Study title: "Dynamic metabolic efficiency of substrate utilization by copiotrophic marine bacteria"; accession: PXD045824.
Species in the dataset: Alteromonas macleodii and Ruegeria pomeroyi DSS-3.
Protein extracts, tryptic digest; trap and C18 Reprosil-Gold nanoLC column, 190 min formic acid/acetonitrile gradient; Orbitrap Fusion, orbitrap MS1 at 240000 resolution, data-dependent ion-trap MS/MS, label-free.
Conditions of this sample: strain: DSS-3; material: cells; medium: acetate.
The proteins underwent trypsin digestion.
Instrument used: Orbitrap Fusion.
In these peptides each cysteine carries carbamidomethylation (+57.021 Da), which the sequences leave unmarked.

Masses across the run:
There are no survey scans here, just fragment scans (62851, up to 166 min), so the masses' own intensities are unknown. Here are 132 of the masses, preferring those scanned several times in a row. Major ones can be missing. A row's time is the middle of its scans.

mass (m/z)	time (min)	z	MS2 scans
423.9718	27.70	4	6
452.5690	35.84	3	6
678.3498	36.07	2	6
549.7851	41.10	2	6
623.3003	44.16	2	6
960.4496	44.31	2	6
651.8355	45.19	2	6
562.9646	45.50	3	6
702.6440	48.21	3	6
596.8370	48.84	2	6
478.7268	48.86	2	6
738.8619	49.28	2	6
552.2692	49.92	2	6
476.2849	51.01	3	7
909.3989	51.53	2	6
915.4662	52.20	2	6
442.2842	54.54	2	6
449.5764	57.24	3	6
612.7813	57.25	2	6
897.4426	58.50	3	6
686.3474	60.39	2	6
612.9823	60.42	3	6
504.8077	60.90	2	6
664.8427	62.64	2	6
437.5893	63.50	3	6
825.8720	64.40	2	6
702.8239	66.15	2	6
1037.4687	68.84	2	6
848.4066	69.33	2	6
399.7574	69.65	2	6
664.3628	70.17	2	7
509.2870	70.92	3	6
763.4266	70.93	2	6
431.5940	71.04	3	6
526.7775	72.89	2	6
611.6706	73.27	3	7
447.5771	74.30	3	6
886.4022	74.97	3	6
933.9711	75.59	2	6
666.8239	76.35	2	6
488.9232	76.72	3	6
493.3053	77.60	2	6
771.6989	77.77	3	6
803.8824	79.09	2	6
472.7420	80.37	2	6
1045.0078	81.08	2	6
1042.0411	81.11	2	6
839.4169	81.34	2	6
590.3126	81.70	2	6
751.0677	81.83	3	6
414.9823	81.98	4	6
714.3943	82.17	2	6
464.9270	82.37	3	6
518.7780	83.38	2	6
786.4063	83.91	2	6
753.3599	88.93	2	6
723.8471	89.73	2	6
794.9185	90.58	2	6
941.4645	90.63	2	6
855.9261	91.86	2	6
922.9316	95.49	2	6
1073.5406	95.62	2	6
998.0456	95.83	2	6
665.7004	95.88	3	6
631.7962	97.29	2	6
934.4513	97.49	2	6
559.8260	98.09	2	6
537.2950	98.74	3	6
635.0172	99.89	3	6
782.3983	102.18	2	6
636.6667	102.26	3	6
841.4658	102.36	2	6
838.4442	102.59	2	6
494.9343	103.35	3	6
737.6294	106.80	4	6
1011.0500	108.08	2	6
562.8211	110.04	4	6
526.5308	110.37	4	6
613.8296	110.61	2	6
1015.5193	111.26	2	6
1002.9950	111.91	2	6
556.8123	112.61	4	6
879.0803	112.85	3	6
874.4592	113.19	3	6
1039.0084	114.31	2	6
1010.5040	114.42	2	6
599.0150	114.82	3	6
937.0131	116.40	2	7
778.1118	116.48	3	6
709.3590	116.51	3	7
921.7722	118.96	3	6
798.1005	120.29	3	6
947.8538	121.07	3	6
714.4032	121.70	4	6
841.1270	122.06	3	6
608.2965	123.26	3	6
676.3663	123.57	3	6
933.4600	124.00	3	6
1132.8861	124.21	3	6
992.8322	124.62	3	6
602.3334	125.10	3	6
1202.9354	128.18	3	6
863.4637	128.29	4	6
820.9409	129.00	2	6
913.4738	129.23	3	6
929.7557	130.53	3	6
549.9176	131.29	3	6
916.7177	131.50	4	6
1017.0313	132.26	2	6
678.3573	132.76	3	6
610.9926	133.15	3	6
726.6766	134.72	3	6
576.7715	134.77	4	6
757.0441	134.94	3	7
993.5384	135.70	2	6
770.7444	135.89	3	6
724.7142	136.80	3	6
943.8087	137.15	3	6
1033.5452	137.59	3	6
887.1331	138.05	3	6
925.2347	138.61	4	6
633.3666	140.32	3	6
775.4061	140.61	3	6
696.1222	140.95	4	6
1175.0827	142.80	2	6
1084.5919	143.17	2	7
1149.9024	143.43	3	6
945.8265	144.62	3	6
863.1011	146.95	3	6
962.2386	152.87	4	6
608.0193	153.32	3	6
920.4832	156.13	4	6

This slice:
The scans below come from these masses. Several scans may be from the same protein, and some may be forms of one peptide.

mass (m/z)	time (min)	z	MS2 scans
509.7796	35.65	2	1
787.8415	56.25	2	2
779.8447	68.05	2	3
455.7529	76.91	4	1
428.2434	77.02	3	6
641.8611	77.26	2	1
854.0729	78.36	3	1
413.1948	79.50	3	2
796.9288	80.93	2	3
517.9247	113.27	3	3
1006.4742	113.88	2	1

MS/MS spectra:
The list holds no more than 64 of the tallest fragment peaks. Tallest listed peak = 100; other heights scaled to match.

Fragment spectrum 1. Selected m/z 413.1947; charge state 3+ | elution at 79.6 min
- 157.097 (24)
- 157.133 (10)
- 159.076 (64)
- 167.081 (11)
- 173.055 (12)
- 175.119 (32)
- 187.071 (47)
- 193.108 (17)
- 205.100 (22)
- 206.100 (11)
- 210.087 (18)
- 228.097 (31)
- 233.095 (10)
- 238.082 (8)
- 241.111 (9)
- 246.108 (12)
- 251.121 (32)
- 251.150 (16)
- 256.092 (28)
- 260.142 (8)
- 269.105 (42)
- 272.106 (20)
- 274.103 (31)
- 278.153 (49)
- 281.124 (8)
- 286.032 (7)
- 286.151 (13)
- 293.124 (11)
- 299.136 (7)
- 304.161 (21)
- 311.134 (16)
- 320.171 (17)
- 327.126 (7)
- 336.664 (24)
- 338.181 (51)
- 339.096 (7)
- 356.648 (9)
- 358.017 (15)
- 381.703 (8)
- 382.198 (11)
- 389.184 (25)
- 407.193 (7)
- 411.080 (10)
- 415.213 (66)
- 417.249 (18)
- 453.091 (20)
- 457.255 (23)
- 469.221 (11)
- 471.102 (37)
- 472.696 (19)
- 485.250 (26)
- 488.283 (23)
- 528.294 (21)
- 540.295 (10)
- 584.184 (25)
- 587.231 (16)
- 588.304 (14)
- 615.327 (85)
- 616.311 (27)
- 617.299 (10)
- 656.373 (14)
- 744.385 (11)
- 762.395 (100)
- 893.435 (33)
Annotation:
278.153 y2
415.213 y3
528.294 y4
615.327 y5
762.395 y6
381.703 y6++
893.435 y7
187.071 b2
260.142 y2-H2O
744.385 y6-H2O
327.126 b4-H2O
159.076 a2
407.193 precursor-H2O+++
256.092 int DGT-H2O
274.103 int DGT
320.171 int SLH-H2O
338.181 int SLH
469.221 int SLHM
485.250 int FSLH
Rank 1: ADGTMFSLHMK, firm
Protein: Isocitrate dehydrogenase [NADP] (icd, Q5LKR6)

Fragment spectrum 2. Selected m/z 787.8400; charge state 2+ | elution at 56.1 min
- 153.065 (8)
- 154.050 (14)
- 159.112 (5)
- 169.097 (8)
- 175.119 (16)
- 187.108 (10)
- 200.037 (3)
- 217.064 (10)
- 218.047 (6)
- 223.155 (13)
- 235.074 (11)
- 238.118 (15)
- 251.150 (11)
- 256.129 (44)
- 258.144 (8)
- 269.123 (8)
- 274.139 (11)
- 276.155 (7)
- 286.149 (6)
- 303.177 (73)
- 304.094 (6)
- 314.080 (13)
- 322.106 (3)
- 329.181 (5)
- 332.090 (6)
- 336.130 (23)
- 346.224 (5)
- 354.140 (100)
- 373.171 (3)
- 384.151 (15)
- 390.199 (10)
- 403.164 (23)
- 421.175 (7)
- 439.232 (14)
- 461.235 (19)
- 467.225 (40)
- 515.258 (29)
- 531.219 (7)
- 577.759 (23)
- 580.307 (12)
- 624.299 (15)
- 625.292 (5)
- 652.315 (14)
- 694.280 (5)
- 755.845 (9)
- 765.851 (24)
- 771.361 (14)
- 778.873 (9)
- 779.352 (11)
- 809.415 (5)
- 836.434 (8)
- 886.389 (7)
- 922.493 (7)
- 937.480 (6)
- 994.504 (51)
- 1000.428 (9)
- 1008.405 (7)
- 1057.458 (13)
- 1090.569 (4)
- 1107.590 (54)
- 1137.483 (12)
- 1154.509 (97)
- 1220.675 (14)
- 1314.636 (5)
Annotation:
276.155 y2
390.199 y3
461.235 y4
624.299 y5
771.361 y6
886.389 y7
1000.428 y8
1057.458 y9
1154.509 y10
577.759 y10++
187.108 b2
274.139 b3
421.175 b4
258.144 y2-H2O
373.171 y3-NH3
1137.483 y10-NH3
169.097 b2-H2O
256.129 b3-H2O
403.164 b4-H2O
625.292 b7-CH4SO
159.112 a2
755.845 precursor-CH4SO++
269.123 int PGN
304.094 int SSM[Oxidation]-H2O
322.106 int SSM[Oxidation]
384.151 int PGND
531.219 int PGNDF
694.280 int PGNDFY
Rank 1: VSSM[Oxidation]PGNDFYANEK, firm
Protein: Isocitrate dehydrogenase [NADP] (icd, Q5LKR6)
Probably mixed in: SEHILGTALHPDQR, 2+, precursor 787.41. Ions: y1 175.119, y2 303.177, b3 354.140, b4 467.225, y4 515.258, b5 580.307, y5 652.315, b8 809.415, y7 836.434, b9 922.493, y8 937.480, y9 994.504, y10 1107.590, y11 1220.675

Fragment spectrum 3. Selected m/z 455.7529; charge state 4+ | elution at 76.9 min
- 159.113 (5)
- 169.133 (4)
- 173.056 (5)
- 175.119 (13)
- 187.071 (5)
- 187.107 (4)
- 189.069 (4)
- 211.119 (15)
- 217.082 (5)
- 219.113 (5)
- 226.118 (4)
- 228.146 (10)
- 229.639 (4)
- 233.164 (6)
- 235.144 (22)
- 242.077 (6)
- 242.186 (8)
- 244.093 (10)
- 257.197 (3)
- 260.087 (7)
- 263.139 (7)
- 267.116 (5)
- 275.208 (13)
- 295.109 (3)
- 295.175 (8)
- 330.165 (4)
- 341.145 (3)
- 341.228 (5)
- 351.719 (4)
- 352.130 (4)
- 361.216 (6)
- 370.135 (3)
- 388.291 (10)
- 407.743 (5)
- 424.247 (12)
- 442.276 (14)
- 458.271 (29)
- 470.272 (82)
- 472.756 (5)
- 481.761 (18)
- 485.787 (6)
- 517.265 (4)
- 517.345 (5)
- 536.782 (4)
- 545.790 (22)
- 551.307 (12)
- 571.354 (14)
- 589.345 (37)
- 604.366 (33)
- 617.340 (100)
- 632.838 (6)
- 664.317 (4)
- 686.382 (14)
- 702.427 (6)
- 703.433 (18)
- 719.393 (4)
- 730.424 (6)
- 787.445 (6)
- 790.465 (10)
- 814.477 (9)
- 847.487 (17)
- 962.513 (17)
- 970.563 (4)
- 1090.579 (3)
Annotation:
275.208 y2
388.291 y3
604.366 y5
703.433 y6
790.465 y7
847.487 y8
424.247 y8++
962.513 y9
481.761 y9++
1090.579 y11
545.790 y11++
228.146 b2
341.228 b3
470.272 b4
617.340 b5
730.424 b6
787.445 b7
257.197 y2-H2O
472.756 y9-H2O++
536.782 y11-H2O++
211.119 b2-NH3
442.276 a4
589.345 a5
702.427 a6
159.113 int SV-CO
173.056 int DG
187.071 int AD
187.107 int SV
217.082 int SE
242.077 int DGS-H2O
242.186 int LK
244.093 int GAD
260.087 int DGS
330.165 int SEL
Rank 1: ARIEFIGADGSVSELKK, firm
Protein: Isocitrate dehydrogenase [NADP] (icd, Q5LKR6)
Probably mixed in: VYMGVKDIPSVR, 3+, precursor 455.25. Ions: y1 175.119, b2 263.139, y3 361.216, y4 458.271, y5 571.354, y6 686.382, y7 814.477, y9 970.563

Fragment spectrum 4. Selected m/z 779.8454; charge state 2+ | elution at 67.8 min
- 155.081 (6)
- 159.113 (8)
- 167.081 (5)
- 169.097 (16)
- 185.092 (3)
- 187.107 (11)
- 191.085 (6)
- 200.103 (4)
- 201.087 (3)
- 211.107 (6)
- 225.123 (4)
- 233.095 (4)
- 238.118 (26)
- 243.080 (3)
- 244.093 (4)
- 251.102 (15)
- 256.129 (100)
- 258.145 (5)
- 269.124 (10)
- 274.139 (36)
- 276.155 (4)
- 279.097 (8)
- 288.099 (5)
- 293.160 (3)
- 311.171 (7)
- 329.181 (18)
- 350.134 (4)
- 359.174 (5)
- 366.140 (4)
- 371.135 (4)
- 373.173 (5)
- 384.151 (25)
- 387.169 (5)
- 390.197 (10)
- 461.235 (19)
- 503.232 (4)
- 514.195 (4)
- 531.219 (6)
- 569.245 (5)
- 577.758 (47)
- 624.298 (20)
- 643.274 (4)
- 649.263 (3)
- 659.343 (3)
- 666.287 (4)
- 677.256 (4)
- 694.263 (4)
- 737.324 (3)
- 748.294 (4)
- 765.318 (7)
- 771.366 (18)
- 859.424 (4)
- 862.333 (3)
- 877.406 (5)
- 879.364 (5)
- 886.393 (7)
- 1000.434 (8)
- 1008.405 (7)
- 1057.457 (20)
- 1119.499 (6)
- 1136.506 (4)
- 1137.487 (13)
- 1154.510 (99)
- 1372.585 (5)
Relative to scan 2, the neutral mass is about 15.99 Da lighter. The peaks in common include that scan's y4, y5, y6, y7, y8, y9, y10 and y10++.
Annotation:
276.155 y2
390.197 y3
461.235 y4
624.298 y5
771.366 y6
886.393 y7
1000.434 y8
1057.457 y9
1154.510 y10
577.758 y10++
643.274 y11++
1372.585 y12
187.107 b2
274.139 b3
258.145 y2-H2O
373.173 y3-NH3
1136.506 y10-H2O
1137.487 y10-NH3
569.245 y10-NH3++
169.097 b2-H2O
256.129 b3-H2O
387.169 b4-H2O
159.113 a2
155.081 int PG
244.093 int NE
269.124 int PGN
384.151 int PGND
531.219 int PGNDF
Rank 1: VSSMPGNDFYANEK, firm
Protein: Isocitrate dehydrogenase [NADP] (icd, Q5LKR6)

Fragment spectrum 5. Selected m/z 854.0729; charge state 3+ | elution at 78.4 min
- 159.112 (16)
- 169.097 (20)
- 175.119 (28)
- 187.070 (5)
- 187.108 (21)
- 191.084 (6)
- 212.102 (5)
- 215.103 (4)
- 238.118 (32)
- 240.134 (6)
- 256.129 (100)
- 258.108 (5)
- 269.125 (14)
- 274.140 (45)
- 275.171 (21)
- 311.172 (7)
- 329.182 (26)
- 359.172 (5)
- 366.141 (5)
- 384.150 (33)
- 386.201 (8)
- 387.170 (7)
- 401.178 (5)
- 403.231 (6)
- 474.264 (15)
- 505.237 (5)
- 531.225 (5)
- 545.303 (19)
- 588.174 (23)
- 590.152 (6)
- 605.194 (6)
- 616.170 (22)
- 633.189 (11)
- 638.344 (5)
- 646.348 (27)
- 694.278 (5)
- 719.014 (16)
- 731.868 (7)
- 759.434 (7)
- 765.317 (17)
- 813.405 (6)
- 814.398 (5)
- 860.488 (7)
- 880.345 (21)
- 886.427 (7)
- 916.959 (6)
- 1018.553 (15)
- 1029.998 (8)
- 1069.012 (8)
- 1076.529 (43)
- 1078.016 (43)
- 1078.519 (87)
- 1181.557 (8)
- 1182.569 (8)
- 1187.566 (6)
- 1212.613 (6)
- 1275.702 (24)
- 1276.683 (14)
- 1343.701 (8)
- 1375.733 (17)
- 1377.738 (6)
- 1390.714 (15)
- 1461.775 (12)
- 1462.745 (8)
Annotation:
275.171 y3
403.231 y4
474.264 y5
545.303 y6
646.348 y7
759.434 y8
860.488 y9
1018.553 y11
638.344 y13++
1390.714 y14
1078.016 y21++
187.108 b2
274.140 b3
386.201 y4-NH3
1069.012 y21-H2O++
169.097 b2-H2O
256.129 b3-H2O
387.170 b4-H2O
159.112 a2
187.070 int AN[Deamidated]
269.125 int PGN
384.150 int PGND
694.278 int PGNDFY
1078.519 y21++ M+1
Rank 1: VSSMPGNDFYAN[Deamidated]EKSATITAAQAGK picked at isotope +1, good
Protein: Isocitrate dehydrogenase [NADP] (icd, Q5LKR6)

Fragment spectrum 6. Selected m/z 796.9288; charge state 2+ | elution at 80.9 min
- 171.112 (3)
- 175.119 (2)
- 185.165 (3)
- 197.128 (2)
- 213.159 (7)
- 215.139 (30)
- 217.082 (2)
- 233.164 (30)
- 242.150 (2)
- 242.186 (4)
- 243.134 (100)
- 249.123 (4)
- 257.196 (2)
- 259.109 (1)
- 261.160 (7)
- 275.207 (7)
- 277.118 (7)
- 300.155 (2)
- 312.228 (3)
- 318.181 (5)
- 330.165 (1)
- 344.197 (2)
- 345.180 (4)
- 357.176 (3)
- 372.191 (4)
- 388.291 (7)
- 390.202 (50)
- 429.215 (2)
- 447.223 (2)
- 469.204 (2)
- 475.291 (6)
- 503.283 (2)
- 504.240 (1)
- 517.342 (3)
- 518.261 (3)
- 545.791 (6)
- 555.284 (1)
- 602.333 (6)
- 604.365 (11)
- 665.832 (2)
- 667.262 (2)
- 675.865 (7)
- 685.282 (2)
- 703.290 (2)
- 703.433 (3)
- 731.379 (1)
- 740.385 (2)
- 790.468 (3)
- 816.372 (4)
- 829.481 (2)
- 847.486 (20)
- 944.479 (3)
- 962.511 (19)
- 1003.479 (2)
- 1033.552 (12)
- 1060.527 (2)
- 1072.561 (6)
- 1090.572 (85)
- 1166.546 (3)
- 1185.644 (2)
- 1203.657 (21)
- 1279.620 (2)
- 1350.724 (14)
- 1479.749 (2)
Compared with scan 3, this peptide measures about 227.14 Da lighter. Shared peaks include that scan's y3, y5, y6, y7, y8, y9, y11 and y11++. Shifted by that mass: that scan's b4 to 243.134 (b2 here), b5 to 390.202 (b3 here), b6 to 503.283 (b4 here).
Annotation:
275.207 y2
388.291 y3
604.365 y5
703.433 y6
790.468 y7
847.486 y8
962.511 y9
1033.552 y10
1090.572 y11
545.791 y11++
1203.657 y12
602.333 y12++
1350.724 y13
675.865 y13++
740.385 y14++
243.134 b2
390.202 b3
503.283 b4
257.196 y2-H2O
829.481 y8-H2O
1072.561 y11-H2O
1185.644 y12-H2O
731.379 y14-H2O++
372.191 b3-H2O
215.139 a2
475.291 a4
171.112 int IG
217.082 int SE
233.164 int FI-CO
242.150 int IGA
242.186 int LK
249.123 int EF-CO
259.109 int EF-H2O
261.160 int FI
277.118 int EF
318.181 int FIG
330.165 int SEL
357.176 int IGAD
447.223 int EFIG
Rank 1: IEFIGADGSVSELKK, firm
Protein: Isocitrate dehydrogenase [NADP] (icd, Q5LKR6)

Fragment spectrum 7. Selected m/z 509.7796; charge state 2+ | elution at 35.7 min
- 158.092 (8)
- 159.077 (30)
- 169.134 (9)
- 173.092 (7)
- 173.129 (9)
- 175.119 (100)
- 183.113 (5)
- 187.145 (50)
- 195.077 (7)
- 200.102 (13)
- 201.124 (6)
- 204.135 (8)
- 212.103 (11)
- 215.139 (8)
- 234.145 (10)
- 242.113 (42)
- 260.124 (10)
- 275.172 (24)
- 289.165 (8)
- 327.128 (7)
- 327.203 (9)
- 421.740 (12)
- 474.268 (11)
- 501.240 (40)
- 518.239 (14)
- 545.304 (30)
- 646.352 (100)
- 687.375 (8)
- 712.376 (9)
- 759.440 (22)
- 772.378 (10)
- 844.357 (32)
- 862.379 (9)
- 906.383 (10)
Annotation:
204.135 y2
275.172 y3
474.268 y5
545.304 y6
646.352 y7
759.440 y8
159.077 b2
260.124 b3
421.740 y9-H2O++
242.113 b3-H2O
173.092 int AT
187.145 int TI-CO
200.102 int AQ
215.139 int TI
Rank 1: SATITAAQAGK, firm
Protein: Isocitrate dehydrogenase [NADP] (icd, Q5LKR6)

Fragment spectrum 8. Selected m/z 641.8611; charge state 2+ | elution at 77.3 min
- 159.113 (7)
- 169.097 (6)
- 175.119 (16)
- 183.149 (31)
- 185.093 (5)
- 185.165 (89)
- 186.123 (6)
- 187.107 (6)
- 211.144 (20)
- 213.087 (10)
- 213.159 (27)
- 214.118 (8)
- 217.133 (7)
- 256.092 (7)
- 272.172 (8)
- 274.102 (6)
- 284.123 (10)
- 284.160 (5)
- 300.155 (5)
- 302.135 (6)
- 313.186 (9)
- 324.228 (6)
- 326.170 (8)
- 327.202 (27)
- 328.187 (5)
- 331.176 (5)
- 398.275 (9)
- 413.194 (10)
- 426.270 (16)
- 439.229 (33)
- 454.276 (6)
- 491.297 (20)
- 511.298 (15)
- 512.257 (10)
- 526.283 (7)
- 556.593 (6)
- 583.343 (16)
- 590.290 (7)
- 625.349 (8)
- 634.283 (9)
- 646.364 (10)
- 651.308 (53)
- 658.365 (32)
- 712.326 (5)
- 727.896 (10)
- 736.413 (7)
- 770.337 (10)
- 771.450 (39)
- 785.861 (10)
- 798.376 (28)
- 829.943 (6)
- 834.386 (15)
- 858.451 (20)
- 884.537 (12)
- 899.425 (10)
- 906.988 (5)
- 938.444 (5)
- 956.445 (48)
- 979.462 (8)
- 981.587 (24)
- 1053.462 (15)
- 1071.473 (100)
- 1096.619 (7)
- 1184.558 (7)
Annotation:
454.276 y4
511.298 y5
658.365 y6
771.450 y7
884.537 y8
981.587 y9
491.297 y9++
1096.619 y10
187.107 b2
302.135 b3
625.349 b6
169.097 b2-H2O
284.123 b3-H2O
159.113 a2
Rank 1: VSDPIIFGHAVK, firm
Protein: Isocitrate dehydrogenase [NADP] (icd, Q5LKR6)
Probably mixed in: VIDGTFPDYTR, 2+, precursor 642.32. Ions: y1 175.119, b2 213.159, b3 328.187, y3 439.229, y5 651.308, y6 798.376, y7 899.425, y8 956.445, y9 1071.473, y10 1184.558

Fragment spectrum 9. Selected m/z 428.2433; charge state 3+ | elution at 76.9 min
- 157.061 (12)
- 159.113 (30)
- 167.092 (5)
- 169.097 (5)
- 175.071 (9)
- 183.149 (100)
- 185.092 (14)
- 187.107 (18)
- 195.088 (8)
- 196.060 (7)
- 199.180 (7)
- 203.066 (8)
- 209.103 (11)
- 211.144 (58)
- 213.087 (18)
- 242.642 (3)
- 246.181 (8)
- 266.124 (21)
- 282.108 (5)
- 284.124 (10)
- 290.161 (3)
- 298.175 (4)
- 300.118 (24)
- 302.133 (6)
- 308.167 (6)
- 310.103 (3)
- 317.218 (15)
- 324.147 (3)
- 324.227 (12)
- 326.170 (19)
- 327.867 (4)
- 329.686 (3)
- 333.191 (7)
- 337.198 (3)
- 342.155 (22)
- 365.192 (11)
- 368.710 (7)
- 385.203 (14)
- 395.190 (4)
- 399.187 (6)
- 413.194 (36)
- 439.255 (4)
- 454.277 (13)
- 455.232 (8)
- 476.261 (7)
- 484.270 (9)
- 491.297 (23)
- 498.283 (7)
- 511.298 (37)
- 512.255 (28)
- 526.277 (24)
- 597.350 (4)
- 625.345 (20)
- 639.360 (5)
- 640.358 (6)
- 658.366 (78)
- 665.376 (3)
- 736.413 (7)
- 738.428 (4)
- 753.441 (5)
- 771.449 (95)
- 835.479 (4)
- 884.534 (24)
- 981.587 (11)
The same neutral mass as scan 8, in a different charge state and at about the same time. Recurring here: scan 8's b3, y4, y5, y6, y7, y8, y9 and y9++.
Annotation:
246.181 y2
317.218 y3
159.113 y3++
454.277 y4
511.298 y5
658.366 y6
329.686 y6++
771.449 y7
884.534 y8
981.587 y9
491.297 y9++
327.867 y9+++
187.107 b2
302.133 b3
399.187 b4
169.097 b2-H2O
284.124 b3-H2O
167.092 int GH-CO
175.071 int SD-CO
183.149 int PI-CO
185.092 int DP-CO
195.088 int GH
203.066 int SD
209.103 int HA
211.144 int PI
213.087 int DP
266.124 int GHA
282.108 int SDP-H2O
300.118 int SDP
324.227 int PII
326.170 int DPI
342.155 int FGH
365.192 int GHAV
413.194 int FGHA
439.255 int DPII
665.376 int PIIFGH
Rank 1: VSDPIIFGHAVK, firm
Protein: Isocitrate dehydrogenase [NADP] (icd, Q5LKR6)

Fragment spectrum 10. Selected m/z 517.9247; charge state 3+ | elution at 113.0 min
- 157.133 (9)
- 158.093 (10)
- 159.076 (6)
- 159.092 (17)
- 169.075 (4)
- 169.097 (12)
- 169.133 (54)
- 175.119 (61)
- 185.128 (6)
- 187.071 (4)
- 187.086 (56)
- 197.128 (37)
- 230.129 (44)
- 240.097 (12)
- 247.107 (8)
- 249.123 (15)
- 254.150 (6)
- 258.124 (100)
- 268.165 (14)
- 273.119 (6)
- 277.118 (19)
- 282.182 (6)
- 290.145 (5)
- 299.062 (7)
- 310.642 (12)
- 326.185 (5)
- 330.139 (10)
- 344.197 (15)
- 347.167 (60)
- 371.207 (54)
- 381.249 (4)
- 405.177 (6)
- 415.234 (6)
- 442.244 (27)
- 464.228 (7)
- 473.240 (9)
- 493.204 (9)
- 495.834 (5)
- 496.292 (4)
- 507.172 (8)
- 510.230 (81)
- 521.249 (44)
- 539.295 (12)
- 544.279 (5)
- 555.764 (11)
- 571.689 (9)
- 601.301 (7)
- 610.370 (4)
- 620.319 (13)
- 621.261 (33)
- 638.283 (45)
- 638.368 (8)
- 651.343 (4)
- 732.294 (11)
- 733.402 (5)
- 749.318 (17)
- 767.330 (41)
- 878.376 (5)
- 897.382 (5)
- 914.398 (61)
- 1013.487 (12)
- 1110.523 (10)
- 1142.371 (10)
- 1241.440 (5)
Annotation:
175.119 y1
290.145 y2
347.167 y3
510.230 y4
638.283 y5
767.330 y6
914.398 y7
1110.523 y9
555.764 y9++
258.124 b2
371.207 b3
442.244 b4
539.295 b5
638.368 b6
158.093 y1-NH3
273.119 y2-NH3
330.139 y3-NH3
493.204 y4-NH3
247.107 y4-NH3++
621.261 y5-NH3
310.642 y5-H2O++
749.318 y6-H2O
230.129 a2
610.370 a6
157.133 int LA-CO
169.097 int AP
169.133 int PV-CO
185.128 int LA
197.128 int PV
249.123 int FE-CO
268.165 int APV
277.118 int FE
282.182 int LAP
344.197 int PVF
381.249 int LAPV
405.177 int FEQ
415.234 int APVF
473.240 int PVFE
601.301 int PVFEQ
159.092 imm W
Rank 1: AWLAPVFEQYGDR, firm
Protein: Isocitrate dehydrogenase [NADP] (icd, Q5LKR6)

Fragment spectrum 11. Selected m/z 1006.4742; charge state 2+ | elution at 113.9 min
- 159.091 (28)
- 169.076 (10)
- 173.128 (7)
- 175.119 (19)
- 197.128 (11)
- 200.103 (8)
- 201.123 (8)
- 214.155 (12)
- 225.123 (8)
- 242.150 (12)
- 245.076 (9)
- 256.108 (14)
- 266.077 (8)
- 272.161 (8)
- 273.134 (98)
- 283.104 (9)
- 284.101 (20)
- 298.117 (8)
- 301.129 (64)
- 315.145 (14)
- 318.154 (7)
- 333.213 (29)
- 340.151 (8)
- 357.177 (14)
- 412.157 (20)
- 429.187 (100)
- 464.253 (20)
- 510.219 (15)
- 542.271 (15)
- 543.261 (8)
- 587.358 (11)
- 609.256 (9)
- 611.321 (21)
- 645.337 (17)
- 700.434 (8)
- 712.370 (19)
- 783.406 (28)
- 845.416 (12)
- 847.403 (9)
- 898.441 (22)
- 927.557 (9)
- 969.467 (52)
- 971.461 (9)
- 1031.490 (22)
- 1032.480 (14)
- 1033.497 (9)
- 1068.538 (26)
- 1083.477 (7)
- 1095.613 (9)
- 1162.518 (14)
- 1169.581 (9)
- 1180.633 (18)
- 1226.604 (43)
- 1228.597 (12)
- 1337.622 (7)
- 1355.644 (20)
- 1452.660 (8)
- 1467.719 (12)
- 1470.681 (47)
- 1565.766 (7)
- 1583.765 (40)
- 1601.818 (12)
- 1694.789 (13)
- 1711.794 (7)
Annotation:
333.213 y3
464.253 y4
611.321 y5
712.370 y6
783.406 y7
898.441 y8
969.467 y9
1068.538 y10
1169.581 y11
1226.604 y12
1355.644 y13
1470.681 y14
1583.765 y15
301.129 b2
429.187 b3
542.271 b4
1337.622 y13-H2O
1452.660 y14-H2O
1565.766 y15-H2O
1694.789 y16-NH3
847.403 y16-H2O++
284.101 b2-NH3
412.157 b3-NH3
273.134 a2
173.128 int TV-CO
201.123 int TV
214.155 int QL-CO
242.150 int QL
245.076 int DE
272.161 int TVA
315.145 int WQ
357.177 int QLD
159.091 imm W
Rank 1: NWQLDEGTVADATFMSVK, firm
Protein: Isocitrate dehydrogenase [NADP] (icd, Q5LKR6)

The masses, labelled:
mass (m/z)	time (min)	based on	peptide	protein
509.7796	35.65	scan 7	SATITAAQAGK	icd
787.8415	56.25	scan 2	VSSM[Oxidation]PGNDFYANEK	icd
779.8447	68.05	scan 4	VSSMPGNDFYANEK	icd
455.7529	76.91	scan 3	ARIEFIGADGSVSELKK	icd
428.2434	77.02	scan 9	VSDPIIFGHAVK	icd
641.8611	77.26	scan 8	VSDPIIFGHAVK	icd
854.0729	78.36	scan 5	VSSMPGNDFYAN[Deamidated]EKSATITAAQAGK picked at isotope +1	icd
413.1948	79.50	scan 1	ADGTMFSLHMK	icd
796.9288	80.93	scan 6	IEFIGADGSVSELKK	icd
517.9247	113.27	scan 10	AWLAPVFEQYGDR	icd
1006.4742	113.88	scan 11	NWQLDEGTVADATFMSVK	icd

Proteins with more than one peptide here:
- Scans 1, 2, 3, 4, 5, 6, 7, 8, 9, 10 and 11: 9 peptides of Isocitrate dehydrogenase [NADP] (icd, Q5LKR6). These scans cover residues 176-235, 250-260 and 266-290 of its 737 residues.